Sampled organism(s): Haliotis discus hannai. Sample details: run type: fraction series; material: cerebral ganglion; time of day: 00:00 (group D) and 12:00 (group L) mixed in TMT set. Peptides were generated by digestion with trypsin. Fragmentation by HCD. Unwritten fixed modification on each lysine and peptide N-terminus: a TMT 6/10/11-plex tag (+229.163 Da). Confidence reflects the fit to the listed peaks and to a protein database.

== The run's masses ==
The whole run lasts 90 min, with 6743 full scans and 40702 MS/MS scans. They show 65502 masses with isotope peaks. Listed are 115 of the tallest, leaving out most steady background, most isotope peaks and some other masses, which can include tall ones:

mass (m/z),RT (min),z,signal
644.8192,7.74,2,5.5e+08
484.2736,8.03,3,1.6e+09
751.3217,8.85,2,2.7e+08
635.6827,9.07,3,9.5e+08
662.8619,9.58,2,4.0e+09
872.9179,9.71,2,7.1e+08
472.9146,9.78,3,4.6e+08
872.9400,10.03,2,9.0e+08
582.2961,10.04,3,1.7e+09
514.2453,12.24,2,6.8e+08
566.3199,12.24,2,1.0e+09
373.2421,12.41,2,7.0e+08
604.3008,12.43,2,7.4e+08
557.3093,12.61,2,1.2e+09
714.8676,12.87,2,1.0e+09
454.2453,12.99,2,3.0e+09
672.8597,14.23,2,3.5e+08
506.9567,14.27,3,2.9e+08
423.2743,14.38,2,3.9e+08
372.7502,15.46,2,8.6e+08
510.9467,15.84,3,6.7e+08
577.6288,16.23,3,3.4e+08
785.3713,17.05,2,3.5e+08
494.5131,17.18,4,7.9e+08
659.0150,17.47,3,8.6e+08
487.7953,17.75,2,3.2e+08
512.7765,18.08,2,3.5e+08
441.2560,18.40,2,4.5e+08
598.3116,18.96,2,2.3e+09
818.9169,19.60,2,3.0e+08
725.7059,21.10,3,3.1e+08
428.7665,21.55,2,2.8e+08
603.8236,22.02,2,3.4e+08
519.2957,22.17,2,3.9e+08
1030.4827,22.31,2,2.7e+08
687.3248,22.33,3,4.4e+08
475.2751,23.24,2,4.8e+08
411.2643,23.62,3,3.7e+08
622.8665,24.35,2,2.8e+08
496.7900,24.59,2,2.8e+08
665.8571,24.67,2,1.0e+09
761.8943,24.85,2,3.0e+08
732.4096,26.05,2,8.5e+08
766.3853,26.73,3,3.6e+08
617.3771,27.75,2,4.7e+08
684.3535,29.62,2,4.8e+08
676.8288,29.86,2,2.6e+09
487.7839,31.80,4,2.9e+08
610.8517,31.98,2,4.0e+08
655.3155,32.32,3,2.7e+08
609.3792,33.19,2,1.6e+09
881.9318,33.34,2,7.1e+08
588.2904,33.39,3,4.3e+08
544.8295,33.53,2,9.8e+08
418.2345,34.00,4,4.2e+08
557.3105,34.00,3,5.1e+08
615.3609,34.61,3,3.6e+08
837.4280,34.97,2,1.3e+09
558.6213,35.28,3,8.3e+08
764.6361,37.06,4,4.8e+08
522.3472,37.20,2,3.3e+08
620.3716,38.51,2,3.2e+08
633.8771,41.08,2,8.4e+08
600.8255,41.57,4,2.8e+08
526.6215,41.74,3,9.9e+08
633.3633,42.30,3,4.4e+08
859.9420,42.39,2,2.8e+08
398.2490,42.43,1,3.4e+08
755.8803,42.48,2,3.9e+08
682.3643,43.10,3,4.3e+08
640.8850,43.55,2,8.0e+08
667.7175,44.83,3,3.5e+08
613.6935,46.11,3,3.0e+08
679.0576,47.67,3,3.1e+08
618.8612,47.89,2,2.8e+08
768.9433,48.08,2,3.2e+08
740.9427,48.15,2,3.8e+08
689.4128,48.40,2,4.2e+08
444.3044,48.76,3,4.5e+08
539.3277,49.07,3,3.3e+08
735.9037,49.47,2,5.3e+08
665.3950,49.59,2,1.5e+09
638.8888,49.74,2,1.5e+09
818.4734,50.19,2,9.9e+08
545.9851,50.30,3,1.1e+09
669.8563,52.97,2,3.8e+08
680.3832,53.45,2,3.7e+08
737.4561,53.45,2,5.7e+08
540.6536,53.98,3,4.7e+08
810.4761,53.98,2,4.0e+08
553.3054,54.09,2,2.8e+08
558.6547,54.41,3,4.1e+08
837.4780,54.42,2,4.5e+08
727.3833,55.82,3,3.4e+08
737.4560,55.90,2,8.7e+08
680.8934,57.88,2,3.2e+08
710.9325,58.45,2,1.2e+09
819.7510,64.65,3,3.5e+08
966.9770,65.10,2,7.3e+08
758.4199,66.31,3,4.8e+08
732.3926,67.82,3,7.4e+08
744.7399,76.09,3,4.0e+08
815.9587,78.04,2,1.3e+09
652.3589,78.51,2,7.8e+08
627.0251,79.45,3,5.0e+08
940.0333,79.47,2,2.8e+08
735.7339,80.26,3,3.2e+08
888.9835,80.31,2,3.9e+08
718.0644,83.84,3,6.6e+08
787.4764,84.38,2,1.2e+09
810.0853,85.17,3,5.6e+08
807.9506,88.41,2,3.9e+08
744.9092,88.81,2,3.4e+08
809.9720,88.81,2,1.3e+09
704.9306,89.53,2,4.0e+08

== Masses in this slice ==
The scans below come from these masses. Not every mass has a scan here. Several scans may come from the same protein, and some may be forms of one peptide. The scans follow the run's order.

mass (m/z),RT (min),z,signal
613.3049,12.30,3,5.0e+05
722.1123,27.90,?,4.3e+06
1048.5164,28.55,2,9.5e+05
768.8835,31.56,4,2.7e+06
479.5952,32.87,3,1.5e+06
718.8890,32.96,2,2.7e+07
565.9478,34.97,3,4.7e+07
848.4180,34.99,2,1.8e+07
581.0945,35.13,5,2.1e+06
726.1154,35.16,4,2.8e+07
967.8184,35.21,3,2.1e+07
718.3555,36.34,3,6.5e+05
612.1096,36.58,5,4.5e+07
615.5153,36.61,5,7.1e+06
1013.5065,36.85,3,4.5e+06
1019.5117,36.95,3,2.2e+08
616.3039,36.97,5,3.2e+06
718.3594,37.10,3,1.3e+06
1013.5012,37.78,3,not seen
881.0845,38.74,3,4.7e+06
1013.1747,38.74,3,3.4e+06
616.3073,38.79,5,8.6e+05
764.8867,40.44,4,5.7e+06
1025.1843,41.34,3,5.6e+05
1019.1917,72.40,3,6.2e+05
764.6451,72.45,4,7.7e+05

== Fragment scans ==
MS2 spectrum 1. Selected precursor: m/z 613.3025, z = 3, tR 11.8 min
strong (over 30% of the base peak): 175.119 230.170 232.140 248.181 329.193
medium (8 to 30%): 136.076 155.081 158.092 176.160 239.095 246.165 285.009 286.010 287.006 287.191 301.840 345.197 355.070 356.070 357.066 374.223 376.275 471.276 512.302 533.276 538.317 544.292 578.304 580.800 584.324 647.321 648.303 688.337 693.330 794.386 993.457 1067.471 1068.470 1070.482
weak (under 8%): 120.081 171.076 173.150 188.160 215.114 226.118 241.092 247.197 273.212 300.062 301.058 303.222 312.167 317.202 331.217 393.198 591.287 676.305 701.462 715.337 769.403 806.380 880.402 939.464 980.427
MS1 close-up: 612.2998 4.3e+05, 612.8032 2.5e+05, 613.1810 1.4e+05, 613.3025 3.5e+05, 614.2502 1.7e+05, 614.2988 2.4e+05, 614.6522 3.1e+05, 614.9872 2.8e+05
Call: GEAGPAGEPGPPGSSGQR picked at isotope +1
ID confidence: fair, 80%
Source protein: Type I collagen (A0A3G1ZIU1, Haliotis discus), if the peptide is right
Fragment annotation: 175.119 (y1), 230.170 (cleaved tag), 158.092 (y1-NH3), 287.191 (b1), 688.337 (y7), 544.292 (b4), 393.198 (y8++), 769.403 (b7), 939.464 (y10), 591.287 (y6), 215.114 (y4-H2O++)

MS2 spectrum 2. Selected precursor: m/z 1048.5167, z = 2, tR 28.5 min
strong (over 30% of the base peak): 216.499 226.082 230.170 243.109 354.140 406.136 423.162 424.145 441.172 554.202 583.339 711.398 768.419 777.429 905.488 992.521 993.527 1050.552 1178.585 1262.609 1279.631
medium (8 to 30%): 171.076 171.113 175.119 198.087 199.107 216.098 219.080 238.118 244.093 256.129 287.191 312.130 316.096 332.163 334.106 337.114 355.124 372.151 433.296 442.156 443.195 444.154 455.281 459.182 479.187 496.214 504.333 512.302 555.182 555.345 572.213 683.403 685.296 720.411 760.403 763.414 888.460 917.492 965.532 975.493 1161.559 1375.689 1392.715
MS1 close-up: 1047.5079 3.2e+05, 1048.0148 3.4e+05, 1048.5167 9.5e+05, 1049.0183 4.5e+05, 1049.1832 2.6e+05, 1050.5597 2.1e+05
Call: GPAGAQGPQGPTGLSGPTGEM
ID confidence: good, 90%
Source protein: Type I collagen (A0A3G1ZIU1, Haliotis discus)
Fragment annotation: 230.170 (cleaved tag), 993.527 (b9), 711.398 (b6), 768.419 (b7), 583.339 (b5), 1050.552 (b10), 512.302 (b4), 555.345 (a5), 287.191 (b1), 683.403 (a6), 455.281 (b3), 965.532 (a9)

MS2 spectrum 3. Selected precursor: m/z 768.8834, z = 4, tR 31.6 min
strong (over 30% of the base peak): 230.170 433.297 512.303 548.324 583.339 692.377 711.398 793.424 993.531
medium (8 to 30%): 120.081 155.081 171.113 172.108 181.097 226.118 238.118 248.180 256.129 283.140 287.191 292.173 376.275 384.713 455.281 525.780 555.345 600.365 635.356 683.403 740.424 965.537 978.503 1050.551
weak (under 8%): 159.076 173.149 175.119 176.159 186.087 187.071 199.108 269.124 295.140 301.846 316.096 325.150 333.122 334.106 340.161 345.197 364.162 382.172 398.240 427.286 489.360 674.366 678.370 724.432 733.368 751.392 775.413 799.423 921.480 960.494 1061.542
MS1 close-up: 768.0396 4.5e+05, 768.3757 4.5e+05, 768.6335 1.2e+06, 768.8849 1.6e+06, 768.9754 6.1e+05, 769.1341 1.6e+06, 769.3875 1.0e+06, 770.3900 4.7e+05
Call: GPAGAQGPQGPTGLSGPTGEM[Oxidation]GQTGSDGK picked at isotope +1
ID confidence: tentative, 50%
Could also be: GPAGAQGPQGPTGLSGP[Oxidation]TGEMGQTGSDGK picked at isotope +1 [speculative, 25%]; GPAGAQGPQGP[Oxidation]TGLSGPTGEMGQTGSDGK picked at isotope +1 [speculative, 25%]
Source protein: Type I collagen (A0A3G1ZIU1, Haliotis discus)
Fragment annotation (top candidate): 433.297 (y2), 711.398 (b6), 692.377 (y5), 583.339 (b5), 793.424 (y6), 230.170 (cleaved tag), 512.303 (b4), 993.531 (b9), 548.324 (y3), 1050.551 (b10), 226.118 (int PQ), 376.275 (y1), 635.356 (y4), 283.140 (int QGP), 238.118 (int GPT-H2O), 555.345 (a5), 455.281 (b3), 978.503 (y8), 683.403 (a6), 256.129 (int GPT), 155.081 (int GP), 287.191 (b1), 965.537 (a9), 171.113 (int GL), 181.097 (int PT-H2O), 1061.542 (y9-CH4SO), 751.392 (b7-NH3), 775.413 (y6-H2O), 333.122 (int M[Oxidation]GQ), 186.087 (int QG), 199.108 (int PT), 960.494 (y8-H2O), 674.366 (y5-H2O), 316.096 (int GEM[Oxidation]-H2O), 427.286 (a3), 334.106 (int GEM[Oxidation]), 340.161 (int GPQG), 921.480 (y7), 159.076 (int TG), 187.071 (int GE)

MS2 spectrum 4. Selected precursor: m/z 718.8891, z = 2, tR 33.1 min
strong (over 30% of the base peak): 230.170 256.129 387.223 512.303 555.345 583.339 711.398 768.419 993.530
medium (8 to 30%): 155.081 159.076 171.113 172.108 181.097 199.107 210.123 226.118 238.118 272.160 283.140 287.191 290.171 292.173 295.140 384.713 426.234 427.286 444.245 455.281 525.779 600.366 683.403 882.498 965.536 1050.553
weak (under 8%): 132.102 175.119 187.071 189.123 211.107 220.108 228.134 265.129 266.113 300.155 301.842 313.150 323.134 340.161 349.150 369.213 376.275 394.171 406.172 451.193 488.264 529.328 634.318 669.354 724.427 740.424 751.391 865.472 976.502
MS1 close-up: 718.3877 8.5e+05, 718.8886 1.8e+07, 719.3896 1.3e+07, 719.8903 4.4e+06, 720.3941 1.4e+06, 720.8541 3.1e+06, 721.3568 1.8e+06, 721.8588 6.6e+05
Against scan 2, this peptide measures about 659.26 Da lighter. Recurring here: scan 2's b1, b3, b4, b5, b6, b7, b9 and b10.
Call: GPAGAQGPQGPTGL
ID confidence: firm, 99%
Source protein: Type I collagen (A0A3G1ZIU1, Haliotis discus)
Fragment annotation: 711.398 (b6), 768.419 (b7), 583.339 (b5), 512.303 (b4), 993.530 (b9), 387.223 (y4), 256.129 (int GPT), 555.345 (a5), 230.170 (cleaved tag), 155.081 (int GP), 683.403 (a6), 1050.553 (b10), 965.536 (a9), 199.107 (int PT), 171.113 (y2-H2O), 283.140 (int QGP), 226.118 (int PQ), 455.281 (b3), 287.191 (b1), 238.118 (int GPT-H2O), 444.245 (y5), 159.076 (int TG), 290.171 (y3), 427.286 (a3), 426.234 (y5-H2O), 181.097 (int PT-H2O), 272.160 (y3-H2O), 313.150 (int GPTG), 751.391 (b7-NH3), 865.472 (b8), 340.161 (int GPQG), 369.213 (y4-H2O), 132.102 (y1), 740.424 (a7), 189.123 (y2), 669.354 (y7), 976.502 (b9-NH3)

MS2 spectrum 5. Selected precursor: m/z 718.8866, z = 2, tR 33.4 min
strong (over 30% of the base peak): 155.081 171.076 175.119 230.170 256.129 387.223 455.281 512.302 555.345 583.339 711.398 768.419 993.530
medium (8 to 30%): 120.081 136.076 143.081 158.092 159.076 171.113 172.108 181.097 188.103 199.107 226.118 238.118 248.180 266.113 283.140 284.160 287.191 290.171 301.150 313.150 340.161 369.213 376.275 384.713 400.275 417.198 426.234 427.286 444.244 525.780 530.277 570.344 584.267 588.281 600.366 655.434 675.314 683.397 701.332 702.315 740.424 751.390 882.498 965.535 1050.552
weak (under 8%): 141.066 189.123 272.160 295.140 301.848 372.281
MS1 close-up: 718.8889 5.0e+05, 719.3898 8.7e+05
Same precursor as scan 4 and at about the same time. Shared peaks include that scan's b6, b7, b9, b10, y2, y3, y4 and y5.
Call: GPAGAQGPQGPTGL
ID confidence: firm, 99%
Source protein: Type I collagen (A0A3G1ZIU1, Haliotis discus)
Fragment annotation: 711.398 (b6), 768.419 (b7), 230.170 (cleaved tag), 583.339 (b5), 512.302 (b4), 993.530 (b9), 555.345 (a5), 256.129 (int GPT), 387.223 (y4), 455.281 (b3), 226.118 (int PAG), 171.113 (y2-H2O), 965.535 (a9), 287.191 (b1), 283.140 (int QGP), 238.118 (int GPT-H2O), 1050.552 (b10), 444.244 (y5), 426.234 (y5-H2O), 290.171 (y3), 427.286 (a3), 313.150 (int GPTG), 740.424 (a7), 340.161 (int GPQG), 369.213 (y4-H2O), 751.390 (b7-NH3), 272.160 (y3-H2O), 189.123 (y2)

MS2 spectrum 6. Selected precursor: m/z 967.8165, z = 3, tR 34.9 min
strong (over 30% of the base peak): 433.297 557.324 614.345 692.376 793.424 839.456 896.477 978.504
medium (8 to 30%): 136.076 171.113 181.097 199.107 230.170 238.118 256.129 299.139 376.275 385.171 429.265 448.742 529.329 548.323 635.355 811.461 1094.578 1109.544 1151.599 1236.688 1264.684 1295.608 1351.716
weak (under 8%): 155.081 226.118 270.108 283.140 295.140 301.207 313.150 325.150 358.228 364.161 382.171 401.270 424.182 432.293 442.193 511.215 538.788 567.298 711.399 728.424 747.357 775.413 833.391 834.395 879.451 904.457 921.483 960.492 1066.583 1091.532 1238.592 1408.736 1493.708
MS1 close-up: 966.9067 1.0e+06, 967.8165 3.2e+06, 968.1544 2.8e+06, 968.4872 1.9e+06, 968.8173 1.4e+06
Call: AGAQGPQGPTGLSGPTGEMGQTGSDGK
ID confidence: firm, 99%
Source protein: Type I collagen (A0A3G1ZIU1, Haliotis discus)
Fragment annotation: 433.297 (y2), 839.456 (b7), 692.376 (y5), 793.424 (y6), 557.324 (b4), 896.477 (b8), 614.345 (b5), 978.504 (y8), 230.170 (cleaved tag), 429.265 (b3), 238.118 (int GPT-H2O), 1109.544 (y9), 548.323 (y3), 635.355 (y4), 1151.599 (b11), 1264.684 (b12), 811.461 (a7), 256.129 (int GPT), 376.275 (y1), 1094.578 (b10), 1351.716 (b13), 385.171 (int PTGE), 199.107 (int PT), 1295.608 (y11), 529.329 (a4), 181.097 (int PT-H2O), 171.113 (int GL), 1236.688 (a12), 155.081 (int GP), 358.228 (b2), 401.270 (a3), 904.457 (y7-NH3), 1408.736 (b14), 921.483 (y7), 301.207 (b1), 283.140 (int QGP), 960.492 (y8-H2O), 226.118 (int PQ), 775.413 (y6-H2O), 747.357 (y13++), 313.150 (int GPTG), 1493.708 (y13), 879.451 (b8-NH3), 1066.583 (a10), 1091.532 (y9-H2O), 711.399 (b6), 1238.592 (y10)

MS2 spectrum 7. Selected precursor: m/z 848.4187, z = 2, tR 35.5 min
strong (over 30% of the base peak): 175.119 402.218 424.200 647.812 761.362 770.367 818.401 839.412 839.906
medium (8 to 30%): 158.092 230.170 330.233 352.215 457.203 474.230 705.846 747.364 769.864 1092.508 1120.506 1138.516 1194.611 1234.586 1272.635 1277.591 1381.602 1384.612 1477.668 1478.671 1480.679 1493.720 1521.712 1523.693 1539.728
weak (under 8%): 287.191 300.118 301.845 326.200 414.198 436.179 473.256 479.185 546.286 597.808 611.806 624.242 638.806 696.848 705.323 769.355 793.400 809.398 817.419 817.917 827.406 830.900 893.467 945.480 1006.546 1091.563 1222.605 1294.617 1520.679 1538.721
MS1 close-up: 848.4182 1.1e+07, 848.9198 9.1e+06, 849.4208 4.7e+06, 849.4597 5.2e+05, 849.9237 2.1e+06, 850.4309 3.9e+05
Call: not identified

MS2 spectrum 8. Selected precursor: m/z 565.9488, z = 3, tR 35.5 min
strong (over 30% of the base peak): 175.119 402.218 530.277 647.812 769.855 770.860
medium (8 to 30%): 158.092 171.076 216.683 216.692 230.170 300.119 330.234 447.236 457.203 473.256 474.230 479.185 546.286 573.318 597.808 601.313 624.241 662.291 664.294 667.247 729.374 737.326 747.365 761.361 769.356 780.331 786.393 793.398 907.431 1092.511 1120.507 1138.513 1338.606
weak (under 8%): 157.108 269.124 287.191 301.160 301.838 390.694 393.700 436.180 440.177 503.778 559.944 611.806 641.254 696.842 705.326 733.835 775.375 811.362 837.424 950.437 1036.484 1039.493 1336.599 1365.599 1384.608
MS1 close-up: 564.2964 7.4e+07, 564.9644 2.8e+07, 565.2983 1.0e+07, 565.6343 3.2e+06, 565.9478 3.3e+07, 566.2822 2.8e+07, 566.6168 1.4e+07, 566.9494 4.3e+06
Call: no reliable match

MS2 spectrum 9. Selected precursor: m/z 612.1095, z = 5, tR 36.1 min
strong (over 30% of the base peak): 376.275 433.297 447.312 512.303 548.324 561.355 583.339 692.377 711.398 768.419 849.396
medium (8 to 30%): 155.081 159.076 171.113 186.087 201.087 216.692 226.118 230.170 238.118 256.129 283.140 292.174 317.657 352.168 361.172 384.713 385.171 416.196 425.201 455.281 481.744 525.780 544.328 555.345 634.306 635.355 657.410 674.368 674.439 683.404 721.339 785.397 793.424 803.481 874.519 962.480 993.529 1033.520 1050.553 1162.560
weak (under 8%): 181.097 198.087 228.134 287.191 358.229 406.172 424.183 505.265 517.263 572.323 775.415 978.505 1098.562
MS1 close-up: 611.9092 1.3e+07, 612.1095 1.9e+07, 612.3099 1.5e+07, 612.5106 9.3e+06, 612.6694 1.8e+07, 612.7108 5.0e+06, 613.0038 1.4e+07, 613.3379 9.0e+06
Call: GPAGAQGPQGPTGLSGPTGEMGQTGSDGK picked at isotope +1
ID confidence: firm, 99%
Source protein: Type I collagen (A0A3G1ZIU1, Haliotis discus)
Fragment annotation: 433.297 (y2), 512.303 (b4), 376.275 (y1), 711.398 (b6), 583.339 (b5), 768.419 (b7), 692.377 (y5), 548.324 (y3), 230.170 (cleaved tag), 635.355 (y4), 793.424 (y6), 555.345 (a5), 455.281 (b3), 993.529 (b9), 238.118 (int GPT-H2O), 226.118 (int PQ), 1050.553 (b10), 1033.520 (b10-NH3), 283.140 (int QGP), 674.368 (y5-H2O), 256.129 (int GPT), 186.087 (int QG), 155.081 (int GP), 683.404 (a6), 171.113 (int GL), 159.076 (int TG), 385.171 (int PTGE), 287.191 (b1), 978.505 (y8), 775.415 (y6-H2O)

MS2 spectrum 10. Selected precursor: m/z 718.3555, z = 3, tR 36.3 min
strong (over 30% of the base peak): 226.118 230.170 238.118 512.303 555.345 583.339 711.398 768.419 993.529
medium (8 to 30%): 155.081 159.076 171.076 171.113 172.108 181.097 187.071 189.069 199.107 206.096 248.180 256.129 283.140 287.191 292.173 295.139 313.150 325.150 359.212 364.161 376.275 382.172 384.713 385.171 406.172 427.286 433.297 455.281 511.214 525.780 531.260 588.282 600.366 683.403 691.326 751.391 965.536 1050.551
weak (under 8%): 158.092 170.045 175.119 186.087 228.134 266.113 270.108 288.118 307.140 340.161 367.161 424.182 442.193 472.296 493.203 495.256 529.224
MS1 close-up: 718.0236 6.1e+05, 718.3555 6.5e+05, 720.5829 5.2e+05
Against scan 2, the neutral mass is about 57.03 Da heavier. Shared peaks include scan 2's b1, b3, b4, b5, b6, b7, b9 and b10.
Call: GPAGAQGPQGPTGLSGPTGEMG
ID confidence: good, 90%
Source protein: Type I collagen (A0A3G1ZIU1, Haliotis discus)
Fragment annotation: 711.398 (b6), 768.419 (b7), 583.339 (b5), 512.303 (b4), 230.170 (cleaved tag), 555.345 (a5), 993.529 (b9), 238.118 (int GPT-H2O), 226.118 (int PAG), 283.140 (int QGP), 256.129 (int GPT), 455.281 (b3), 683.403 (a6), 1050.551 (b10), 287.191 (b1), 385.171 (int PTGE), 313.150 (int GPTG), 751.391 (b7-NH3), 965.536 (a9), 189.069 (y2-H2O), 427.286 (a3), 288.118 (int TGE), 340.161 (int GPQG), 270.108 (int TGE-H2O)

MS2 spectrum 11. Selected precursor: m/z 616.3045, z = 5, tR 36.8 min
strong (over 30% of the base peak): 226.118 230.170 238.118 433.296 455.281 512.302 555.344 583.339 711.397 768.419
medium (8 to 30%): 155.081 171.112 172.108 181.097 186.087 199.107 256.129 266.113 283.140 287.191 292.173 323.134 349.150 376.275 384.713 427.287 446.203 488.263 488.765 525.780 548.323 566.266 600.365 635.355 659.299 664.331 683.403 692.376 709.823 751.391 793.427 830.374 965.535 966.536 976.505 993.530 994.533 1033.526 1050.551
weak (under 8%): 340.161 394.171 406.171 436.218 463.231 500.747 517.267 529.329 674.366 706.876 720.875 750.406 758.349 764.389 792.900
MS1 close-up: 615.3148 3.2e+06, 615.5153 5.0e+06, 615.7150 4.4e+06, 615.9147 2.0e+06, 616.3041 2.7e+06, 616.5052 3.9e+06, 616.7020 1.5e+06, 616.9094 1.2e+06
Call: none found

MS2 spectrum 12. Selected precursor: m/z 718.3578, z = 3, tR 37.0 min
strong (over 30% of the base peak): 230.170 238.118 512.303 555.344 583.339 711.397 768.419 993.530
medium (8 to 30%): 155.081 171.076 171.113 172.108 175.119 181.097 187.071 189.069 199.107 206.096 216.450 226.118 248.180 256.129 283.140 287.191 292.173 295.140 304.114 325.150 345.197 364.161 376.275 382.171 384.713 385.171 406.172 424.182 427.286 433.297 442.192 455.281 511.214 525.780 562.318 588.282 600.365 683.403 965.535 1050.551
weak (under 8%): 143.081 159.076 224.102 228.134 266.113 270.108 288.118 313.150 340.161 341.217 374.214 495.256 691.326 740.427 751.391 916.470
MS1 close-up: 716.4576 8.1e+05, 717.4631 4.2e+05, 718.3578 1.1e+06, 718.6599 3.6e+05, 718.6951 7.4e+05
Same precursor as scan 10. The peaks in common include that scan's b1, b3, b4, b5, b6, b7, b9 and b10.
Call: GPAGAQGPQGPTGLSGPTGEMG
ID confidence: good, 90%
Source protein: Type I collagen (A0A3G1ZIU1, Haliotis discus)
Fragment annotation: 711.397 (b6), 768.419 (b7), 512.303 (b4), 583.339 (b5), 230.170 (cleaved tag), 993.530 (b9), 238.118 (int GPT-H2O), 555.344 (a5), 226.118 (int PAG), 256.129 (int GPT), 1050.551 (b10), 283.140 (int QGP), 455.281 (b3), 683.403 (a6), 287.191 (b1), 385.171 (int PTGE), 189.069 (y2-H2O), 427.286 (a3), 965.535 (a9), 751.391 (b7-NH3), 313.150 (int GPTG), 288.118 (int TGE), 340.161 (int GPQG), 270.108 (int TGE-H2O), 740.427 (a7)

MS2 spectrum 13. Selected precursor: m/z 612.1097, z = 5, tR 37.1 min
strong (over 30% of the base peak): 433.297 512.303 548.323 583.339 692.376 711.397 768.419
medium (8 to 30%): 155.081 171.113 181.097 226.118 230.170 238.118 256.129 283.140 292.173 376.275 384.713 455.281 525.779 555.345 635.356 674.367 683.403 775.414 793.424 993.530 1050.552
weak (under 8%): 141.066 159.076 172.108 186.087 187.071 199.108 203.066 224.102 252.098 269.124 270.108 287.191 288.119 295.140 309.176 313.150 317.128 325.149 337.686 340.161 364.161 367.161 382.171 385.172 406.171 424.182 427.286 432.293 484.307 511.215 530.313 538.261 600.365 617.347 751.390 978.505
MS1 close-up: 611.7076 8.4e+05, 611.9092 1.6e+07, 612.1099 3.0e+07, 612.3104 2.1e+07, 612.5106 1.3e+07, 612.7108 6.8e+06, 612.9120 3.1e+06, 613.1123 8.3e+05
Call: GPAGAQGPQGPTGLSGPTGEMGQTGSDGK picked at isotope +1
ID confidence: firm, 99%
Source protein: Type I collagen (A0A3G1ZIU1, Haliotis discus)
Fragment annotation: 433.297 (y2), 512.303 (b4), 583.339 (b5), 711.397 (b6), 768.419 (b7), 548.323 (y3), 692.376 (y5), 555.345 (a5), 635.356 (y4), 993.530 (b9), 793.424 (y6), 230.170 (cleaved tag), 238.118 (int GPT-H2O), 376.275 (y1), 455.281 (b3), 226.118 (int PQ), 283.140 (int QGP), 1050.552 (b10), 256.129 (int GPT), 683.403 (a6), 171.113 (int GL), 775.414 (y6-H2O), 674.367 (y5-H2O), 181.097 (int PT-H2O), 155.081 (int GP), 287.191 (b1), 186.087 (int QG), 159.076 (int TG), 385.172 (int PTGE), 199.108 (int PT), 978.505 (y8), 530.313 (y3-H2O), 309.176 (y4-H2O++), 337.686 (y5-H2O++), 538.261 (int PQGPTG), 317.128 (int MGQ), 751.390 (b7-NH3), 427.286 (a3), 187.071 (int GE), 270.108 (int TGE-H2O), 288.119 (int TGE), 340.161 (int GPQG), 313.150 (int GPTG), 617.347 (y4-H2O), 141.066 (int TG-H2O), 484.307 (a4), 203.066 (int SD)

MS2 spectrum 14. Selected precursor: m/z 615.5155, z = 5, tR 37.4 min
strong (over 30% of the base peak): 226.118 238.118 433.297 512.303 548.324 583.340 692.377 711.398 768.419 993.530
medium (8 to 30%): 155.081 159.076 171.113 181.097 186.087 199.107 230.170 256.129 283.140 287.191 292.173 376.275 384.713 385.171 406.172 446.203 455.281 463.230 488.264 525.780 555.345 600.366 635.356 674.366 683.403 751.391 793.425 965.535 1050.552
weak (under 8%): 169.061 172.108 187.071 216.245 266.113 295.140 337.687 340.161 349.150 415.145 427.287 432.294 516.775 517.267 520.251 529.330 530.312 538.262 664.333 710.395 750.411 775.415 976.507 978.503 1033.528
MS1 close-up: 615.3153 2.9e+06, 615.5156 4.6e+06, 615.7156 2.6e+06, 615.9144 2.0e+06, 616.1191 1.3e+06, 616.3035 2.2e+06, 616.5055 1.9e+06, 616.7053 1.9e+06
Call: GPAGAQGPQGPTGLSGPTGEM[Oxidation]GQTGSDGK picked at isotope +2
ID confidence: tentative, 50%
Could also be: GPAGAQGPQGPTGLSGP[Oxidation]TGEMGQTGSDGK picked at isotope +2 [speculative, 20%]; GPAGAQGPQGP[Oxidation]TGLSGPTGEMGQTGSDGK picked at isotope +2 [speculative, 20%]
Source protein: Type I collagen (A0A3G1ZIU1, Haliotis discus)
Fragment annotation (top candidate): 433.297 (y2), 711.398 (b6), 512.303 (b4), 768.419 (b7), 583.340 (b5), 238.118 (int GPT-H2O), 548.324 (y3), 993.530 (b9), 692.377 (y5), 226.118 (int PQ), 555.345 (a5), 230.170 (cleaved tag), 455.281 (b3), 283.140 (int QGP), 635.356 (y4), 376.275 (y1), 181.097 (int PT-H2O), 1050.552 (b10), 683.403 (a6), 793.425 (y6), 287.191 (b1), 155.081 (int GP), 965.535 (a9), 256.129 (int GPT), 751.391 (b7-NH3), 674.366 (y5-H2O), 186.087 (int QG), 159.076 (int TG), 385.171 (int PTGE), 199.107 (int PT), 171.113 (int GL), 775.415 (y6-H2O), 427.287 (a3), 978.503 (y8), 750.411 (b7-H2O), 340.161 (int GPQG), 337.687 (y5-H2O++), 976.507 (b9-NH3), 1033.528 (b10-NH3), 530.312 (y3-H2O), 187.071 (int GE), 169.061 (int GE-H2O), 538.262 (int PQGPTG)

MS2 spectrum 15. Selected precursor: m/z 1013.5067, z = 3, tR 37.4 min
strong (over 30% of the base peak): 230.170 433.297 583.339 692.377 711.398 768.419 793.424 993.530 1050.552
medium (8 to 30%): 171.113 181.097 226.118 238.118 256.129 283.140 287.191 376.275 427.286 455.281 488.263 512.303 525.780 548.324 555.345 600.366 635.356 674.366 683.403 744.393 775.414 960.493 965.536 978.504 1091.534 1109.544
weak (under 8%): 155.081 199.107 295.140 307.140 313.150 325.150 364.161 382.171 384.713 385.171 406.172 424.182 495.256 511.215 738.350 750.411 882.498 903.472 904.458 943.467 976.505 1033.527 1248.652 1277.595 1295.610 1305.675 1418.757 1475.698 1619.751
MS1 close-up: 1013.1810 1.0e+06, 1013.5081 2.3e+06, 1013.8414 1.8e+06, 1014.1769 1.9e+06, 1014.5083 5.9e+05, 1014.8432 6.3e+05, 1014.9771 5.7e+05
Call: unassigned

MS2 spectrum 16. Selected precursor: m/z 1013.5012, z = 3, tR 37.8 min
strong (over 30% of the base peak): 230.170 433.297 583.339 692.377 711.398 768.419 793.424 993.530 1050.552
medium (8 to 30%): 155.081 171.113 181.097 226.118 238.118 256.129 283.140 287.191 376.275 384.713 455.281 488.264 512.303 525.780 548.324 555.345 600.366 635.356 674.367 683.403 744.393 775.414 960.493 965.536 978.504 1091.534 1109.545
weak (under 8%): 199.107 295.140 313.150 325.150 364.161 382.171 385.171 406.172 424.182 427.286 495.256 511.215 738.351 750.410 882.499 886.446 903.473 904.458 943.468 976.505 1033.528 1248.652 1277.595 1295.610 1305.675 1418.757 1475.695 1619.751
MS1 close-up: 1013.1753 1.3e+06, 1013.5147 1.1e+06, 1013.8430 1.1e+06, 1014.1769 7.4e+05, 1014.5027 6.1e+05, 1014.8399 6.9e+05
Call: no confident match

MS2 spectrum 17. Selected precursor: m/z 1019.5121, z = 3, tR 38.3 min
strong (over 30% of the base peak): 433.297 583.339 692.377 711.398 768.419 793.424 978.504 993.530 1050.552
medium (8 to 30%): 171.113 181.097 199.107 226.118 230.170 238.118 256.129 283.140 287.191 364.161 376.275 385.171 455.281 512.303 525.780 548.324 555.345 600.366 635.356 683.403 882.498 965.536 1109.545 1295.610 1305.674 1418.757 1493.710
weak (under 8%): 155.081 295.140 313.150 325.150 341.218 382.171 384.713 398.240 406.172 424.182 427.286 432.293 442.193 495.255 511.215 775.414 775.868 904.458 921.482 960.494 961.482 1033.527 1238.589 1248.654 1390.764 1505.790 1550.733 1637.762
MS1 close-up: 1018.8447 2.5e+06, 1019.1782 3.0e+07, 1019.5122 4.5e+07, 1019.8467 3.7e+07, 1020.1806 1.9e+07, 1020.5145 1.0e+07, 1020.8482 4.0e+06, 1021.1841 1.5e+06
Call: GPAGAQGPQGPTGLSGPTGEMGQTGSDGK picked at isotope +1
ID confidence: firm, 99%
Source protein: Type I collagen (A0A3G1ZIU1, Haliotis discus)
Fragment annotation: 433.297 (y2), 711.398 (b6), 768.419 (b7), 993.530 (b9), 692.377 (y5), 793.424 (y6), 978.504 (y8), 583.339 (b5), 1050.552 (b10), 1109.545 (y9), 238.118 (int GPT-H2O), 230.170 (cleaved tag), 512.303 (b4), 548.324 (y3), 635.356 (y4), 256.129 (int GPT), 965.536 (a9), 455.281 (b3), 683.403 (a6), 555.345 (a5), 283.140 (int QGP), 385.171 (int PTGE), 1295.610 (y11), 376.275 (y1), 1418.757 (b14), 226.118 (int PQ), 171.113 (int GL), 287.191 (b1), 199.107 (int PT), 1305.674 (b13), 1493.710 (y13), 181.097 (int PT-H2O), 1248.654 (b12), 921.482 (y7), 1550.733 (y14), 155.081 (int GP), 427.286 (a3), 1637.762 (y15), 1390.764 (a14), 904.458 (y7-NH3), 1505.790 (b15), 960.494 (y8-H2O), 1238.589 (y10), 313.150 (int GPTG), 775.414 (y6-H2O), 1033.527 (b10-NH3), 961.482 (y8-NH3), 775.868 (y14++)

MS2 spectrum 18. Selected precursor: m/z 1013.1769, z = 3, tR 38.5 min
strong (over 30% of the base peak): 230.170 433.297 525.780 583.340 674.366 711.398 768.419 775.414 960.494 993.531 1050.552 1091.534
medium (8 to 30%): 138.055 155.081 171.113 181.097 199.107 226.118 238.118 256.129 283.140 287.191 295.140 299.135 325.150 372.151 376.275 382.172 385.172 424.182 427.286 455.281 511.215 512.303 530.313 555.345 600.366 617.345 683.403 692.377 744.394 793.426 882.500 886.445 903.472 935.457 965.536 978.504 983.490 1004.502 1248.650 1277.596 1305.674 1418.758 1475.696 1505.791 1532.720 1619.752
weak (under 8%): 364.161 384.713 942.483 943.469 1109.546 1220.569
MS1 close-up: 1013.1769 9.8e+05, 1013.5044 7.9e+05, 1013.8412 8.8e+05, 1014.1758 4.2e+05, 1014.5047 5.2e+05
Call: none found

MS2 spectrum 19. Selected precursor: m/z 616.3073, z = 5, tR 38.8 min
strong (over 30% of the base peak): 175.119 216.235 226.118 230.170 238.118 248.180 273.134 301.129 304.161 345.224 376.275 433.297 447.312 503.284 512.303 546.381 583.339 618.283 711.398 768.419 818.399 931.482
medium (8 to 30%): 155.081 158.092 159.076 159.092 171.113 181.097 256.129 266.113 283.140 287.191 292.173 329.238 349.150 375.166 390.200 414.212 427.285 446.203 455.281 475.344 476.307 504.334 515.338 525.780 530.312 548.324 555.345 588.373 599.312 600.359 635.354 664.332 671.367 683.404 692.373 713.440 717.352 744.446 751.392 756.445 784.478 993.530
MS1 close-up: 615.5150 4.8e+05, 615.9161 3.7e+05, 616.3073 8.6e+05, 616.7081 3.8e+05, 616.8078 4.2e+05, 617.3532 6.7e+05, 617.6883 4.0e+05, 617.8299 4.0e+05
Call: GPAGAQGPQGPTGLSGPTGEMGQTGSDGK and a sodium ion in place of a proton (+21.982 Da), position not fixed by the fragments
ID confidence: tentative, 40%
Source protein: Type I collagen (A0A3G1ZIU1, Haliotis discus), if the peptide is right
Fragment annotation: 230.170 (cleaved tag), 711.398 (b6), 768.419 (b7), 376.275 (y1), 512.303 (b4), 433.297 (y2), 583.339 (b5), 238.118 (int GPT-H2O), 226.118 (int PAG), 283.140 (int QGP), 555.345 (a5), 993.530 (b9), 455.281 (b3), 548.324 (y3), 683.404 (a6), 287.191 (b1), 751.392 (b7-NH3), 692.373 (y5), 635.354 (y4), 530.312 (y3-H2O), 256.129 (int GPT), 427.285 (a3)

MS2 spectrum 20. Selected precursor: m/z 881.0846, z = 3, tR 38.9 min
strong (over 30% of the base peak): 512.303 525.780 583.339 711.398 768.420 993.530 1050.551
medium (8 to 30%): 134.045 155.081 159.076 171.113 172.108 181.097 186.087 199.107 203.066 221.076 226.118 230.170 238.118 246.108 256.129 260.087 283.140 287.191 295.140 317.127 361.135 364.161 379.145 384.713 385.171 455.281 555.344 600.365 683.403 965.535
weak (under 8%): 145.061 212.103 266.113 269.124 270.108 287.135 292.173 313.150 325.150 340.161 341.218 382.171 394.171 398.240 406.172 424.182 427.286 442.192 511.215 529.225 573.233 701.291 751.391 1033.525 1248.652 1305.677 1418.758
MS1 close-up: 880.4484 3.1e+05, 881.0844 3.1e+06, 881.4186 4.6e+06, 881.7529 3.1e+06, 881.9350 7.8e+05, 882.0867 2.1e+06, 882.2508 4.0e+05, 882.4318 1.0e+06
Relative to scan 12, the neutral mass is about 488.18 Da heavier. Recurring here: scan 12's b1, b3, b4, b5, b6, b7, b9 and b10.
Call: GPAGAQGPQGPTGLSGPTGEMGQTGSD
ID confidence: firm, 99%
Source protein: Type I collagen (A0A3G1ZIU1, Haliotis discus)
Fragment annotation: 711.398 (b6), 768.420 (b7), 993.530 (b9), 583.339 (b5), 512.303 (b4), 1050.551 (b10), 238.118 (int GPT-H2O), 221.076 (y2), 555.344 (a5), 226.118 (int PQ), 256.129 (int GPT), 283.140 (int QGP), 455.281 (b3), 683.403 (a6), 379.145 (y4), 361.135 (y4-H2O), 965.535 (a9), 230.170 (cleaved tag), 155.081 (int GP), 203.066 (y2-H2O), 199.107 (int PT), 181.097 (int PT-H2O), 287.191 (b1), 171.113 (int GL), 385.171 (int PTGE), 159.076 (int TG), 186.087 (int QG), 246.108 (int TGS), 260.087 (y3-H2O), 317.127 (int MGQ), 134.045 (y1), 313.150 (int GPTG), 427.286 (a3), 287.135 (int GQT), 145.061 (int SG), 751.391 (b7-NH3), 269.124 (int GQT-H2O), 1418.758 (b14), 340.161 (int GPQG), 573.233 (int PTGEMG), 1033.525 (b10-NH3), 1305.677 (b13), 1248.652 (b12)

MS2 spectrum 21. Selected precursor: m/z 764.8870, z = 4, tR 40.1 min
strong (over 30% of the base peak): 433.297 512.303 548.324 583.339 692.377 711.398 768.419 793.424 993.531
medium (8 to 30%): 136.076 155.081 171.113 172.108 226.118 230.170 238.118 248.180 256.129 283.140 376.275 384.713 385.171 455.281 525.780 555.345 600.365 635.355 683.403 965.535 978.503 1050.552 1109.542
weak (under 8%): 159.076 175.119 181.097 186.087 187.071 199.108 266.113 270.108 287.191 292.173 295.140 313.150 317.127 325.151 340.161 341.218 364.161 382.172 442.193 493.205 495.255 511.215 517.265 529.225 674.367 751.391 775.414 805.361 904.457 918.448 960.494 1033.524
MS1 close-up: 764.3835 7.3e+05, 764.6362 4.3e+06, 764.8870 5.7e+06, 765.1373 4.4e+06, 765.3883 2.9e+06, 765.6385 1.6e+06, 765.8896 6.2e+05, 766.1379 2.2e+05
Call: GPAGAQGPQGPTGLSGPTGEMGQTGSDGK picked at isotope +1
ID confidence: firm, 99%
Source protein: Type I collagen (A0A3G1ZIU1, Haliotis discus)
Fragment annotation: 433.297 (y2), 711.398 (b6), 768.419 (b7), 692.377 (y5), 583.339 (b5), 793.424 (y6), 993.531 (b9), 512.303 (b4), 548.324 (y3), 635.355 (y4), 230.170 (cleaved tag), 1050.552 (b10), 978.503 (y8), 226.118 (int PQ), 238.118 (int GPT-H2O), 376.275 (y1), 256.129 (int GPT), 283.140 (int QGP), 555.345 (a5), 683.403 (a6), 455.281 (b3), 965.535 (a9), 155.081 (int GP), 385.171 (int PTGE), 171.113 (int GL), 1109.542 (y9), 287.191 (b1), 199.108 (int PT), 775.414 (y6-H2O), 186.087 (int QG), 181.097 (int PT-H2O), 159.076 (int TG), 317.127 (int MGQ), 960.494 (y8-H2O), 904.457 (y7-NH3), 1033.524 (b10-NH3), 187.071 (int GE), 751.391 (b7-NH3), 340.161 (int GPQG), 674.367 (y5-H2O), 313.150 (int GPTG)

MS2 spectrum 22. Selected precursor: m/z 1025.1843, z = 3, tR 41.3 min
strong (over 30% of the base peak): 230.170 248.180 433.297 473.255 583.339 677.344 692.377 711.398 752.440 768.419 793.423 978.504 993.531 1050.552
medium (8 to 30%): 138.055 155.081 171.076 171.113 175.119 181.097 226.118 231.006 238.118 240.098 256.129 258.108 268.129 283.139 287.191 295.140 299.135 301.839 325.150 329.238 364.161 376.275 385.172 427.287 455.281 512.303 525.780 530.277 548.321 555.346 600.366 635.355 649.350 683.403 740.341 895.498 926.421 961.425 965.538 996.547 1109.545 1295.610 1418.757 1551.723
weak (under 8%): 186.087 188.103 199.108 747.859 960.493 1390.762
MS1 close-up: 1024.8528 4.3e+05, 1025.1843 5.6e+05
Call: GPAGAQGPQGPTGLSGP[Oxidation]TGEMGQTGSDGK picked at isotope +2
ID confidence: good, 90%
Could also be: GPAGAQGPQGP[Oxidation]TGLSGPTGEMGQTGSDGK picked at isotope +2 [speculative, 10%]
Source protein: Type I collagen (A0A3G1ZIU1, Haliotis discus)
Fragment annotation (top candidate): 433.297 (y2), 230.170 (cleaved tag), 711.398 (b6), 768.419 (b7), 993.531 (b9), 793.423 (y6), 692.377 (y5), 583.339 (b5), 1050.552 (b10), 978.504 (y8), 155.081 (int GP), 376.275 (y1), 238.118 (int GPT-H2O), 548.321 (y3), 256.129 (int GPT), 1109.545 (y9), 171.076 (int GP[Oxidation]), 512.303 (b4), 455.281 (b3), 683.403 (a6), 226.118 (int PQ), 965.538 (a9), 635.355 (y4), 283.139 (int QGP), 287.191 (b1), 555.346 (a5), 181.097 (int PT-H2O), 240.098 (int SGP[Oxidation]-H2O), 171.113 (int GL), 1418.757 (b14), 258.108 (int SGP[Oxidation]), 427.287 (a3), 1295.610 (y11), 960.493 (y8-H2O), 1390.762 (a14), 186.087 (int QG), 199.108 (int PT)

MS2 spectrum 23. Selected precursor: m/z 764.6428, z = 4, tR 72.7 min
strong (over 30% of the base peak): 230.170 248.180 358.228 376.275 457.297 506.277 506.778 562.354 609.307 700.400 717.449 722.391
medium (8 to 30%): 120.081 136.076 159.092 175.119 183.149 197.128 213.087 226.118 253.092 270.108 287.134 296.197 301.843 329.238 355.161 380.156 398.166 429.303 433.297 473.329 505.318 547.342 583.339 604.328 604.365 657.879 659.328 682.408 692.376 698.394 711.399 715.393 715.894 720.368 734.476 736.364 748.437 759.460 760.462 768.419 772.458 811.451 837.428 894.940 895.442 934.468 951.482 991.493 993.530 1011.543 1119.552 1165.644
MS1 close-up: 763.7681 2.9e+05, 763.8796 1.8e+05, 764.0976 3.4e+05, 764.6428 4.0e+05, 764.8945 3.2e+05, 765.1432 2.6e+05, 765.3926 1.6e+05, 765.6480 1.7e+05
Against scan 6, this peptide measures about 154.11 Da heavier. Recurring here: scan 6's y1, y2 and y5.
Call: GPAGAQGPQGPTGLSGPTGEMGQTGSDGK
ID confidence: good, 85%
Source protein: Type I collagen (A0A3G1ZIU1, Haliotis discus)
Fragment annotation: 230.170 (cleaved tag), 376.275 (y1), 433.297 (y2), 768.419 (b7), 711.399 (b6), 692.376 (y5), 993.530 (b9), 583.339 (b5)

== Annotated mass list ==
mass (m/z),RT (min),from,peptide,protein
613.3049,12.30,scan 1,GEAGPAGEPGPPGSSGQR picked at isotope +1 (uncertain),"Type I collagen (A0A3G1ZIU1), if the peptide is right"
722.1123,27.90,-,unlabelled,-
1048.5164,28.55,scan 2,GPAGAQGPQGPTGLSGPTGEM,Type I collagen (A0A3G1ZIU1)
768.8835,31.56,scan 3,GPAGAQGPQGPTGLSGPTGEM[Oxidation]GQTGSDGK picked at isotope +1 (site uncertain),Type I collagen (A0A3G1ZIU1)
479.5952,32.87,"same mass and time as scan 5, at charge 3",GPAGAQGPQGPTGL,Type I collagen (A0A3G1ZIU1)
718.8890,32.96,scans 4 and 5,GPAGAQGPQGPTGL,Type I collagen (A0A3G1ZIU1)
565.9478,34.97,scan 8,unlabelled,-
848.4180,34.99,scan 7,unlabelled,-
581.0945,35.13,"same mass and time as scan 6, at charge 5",AGAQGPQGPTGLSGPTGEMGQTGSDGK,Type I collagen (A0A3G1ZIU1)
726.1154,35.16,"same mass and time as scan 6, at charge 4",AGAQGPQGPTGLSGPTGEMGQTGSDGK,Type I collagen (A0A3G1ZIU1)
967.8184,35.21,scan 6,AGAQGPQGPTGLSGPTGEMGQTGSDGK,Type I collagen (A0A3G1ZIU1)
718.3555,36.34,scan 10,GPAGAQGPQGPTGLSGPTGEMG,Type I collagen (A0A3G1ZIU1)
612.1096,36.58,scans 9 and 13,GPAGAQGPQGPTGLSGPTGEMGQTGSDGK picked at isotope +1,Type I collagen (A0A3G1ZIU1)
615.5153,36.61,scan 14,GPAGAQGPQGPTGLSGPTGEM[Oxidation]GQTGSDGK picked at isotope +2 (site uncertain),Type I collagen (A0A3G1ZIU1)
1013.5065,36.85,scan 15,unlabelled,-
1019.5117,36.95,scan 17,GPAGAQGPQGPTGLSGPTGEMGQTGSDGK picked at isotope +1,Type I collagen (A0A3G1ZIU1)
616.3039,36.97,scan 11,unlabelled,-
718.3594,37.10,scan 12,GPAGAQGPQGPTGLSGPTGEMG,Type I collagen (A0A3G1ZIU1)
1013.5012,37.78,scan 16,unlabelled,-
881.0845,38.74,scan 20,GPAGAQGPQGPTGLSGPTGEMGQTGSD,Type I collagen (A0A3G1ZIU1)
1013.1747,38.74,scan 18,unlabelled,-
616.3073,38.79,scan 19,"GPAGAQGPQGPTGLSGPTGEMGQTGSDGK and a sodium ion in place of a proton (+21.982 Da), position not fixed by the fragments (only a guess)","Type I collagen (A0A3G1ZIU1), if the peptide is right"
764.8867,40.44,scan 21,GPAGAQGPQGPTGLSGPTGEMGQTGSDGK picked at isotope +1,Type I collagen (A0A3G1ZIU1)
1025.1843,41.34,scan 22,GPAGAQGPQGPTGLSGP[Oxidation]TGEMGQTGSDGK picked at isotope +2 (site uncertain),Type I collagen (A0A3G1ZIU1)
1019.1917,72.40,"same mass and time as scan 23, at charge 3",GPAGAQGPQGPTGLSGPTGEMGQTGSDGK,Type I collagen (A0A3G1ZIU1)
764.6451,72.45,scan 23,GPAGAQGPQGPTGLSGPTGEMGQTGSDGK,Type I collagen (A0A3G1ZIU1)

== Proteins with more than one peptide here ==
- Scans 2, 3, 4, 5, 6, 9, 10, 12, 13, 14, 17, 20, 21, 22 and 23: 6 peptides of Type I collagen (A0A3G1ZIU1, Haliotis discus). These scans cover residues 739-767 of its 1378 residues. Scans 1 and 19 may belong here too.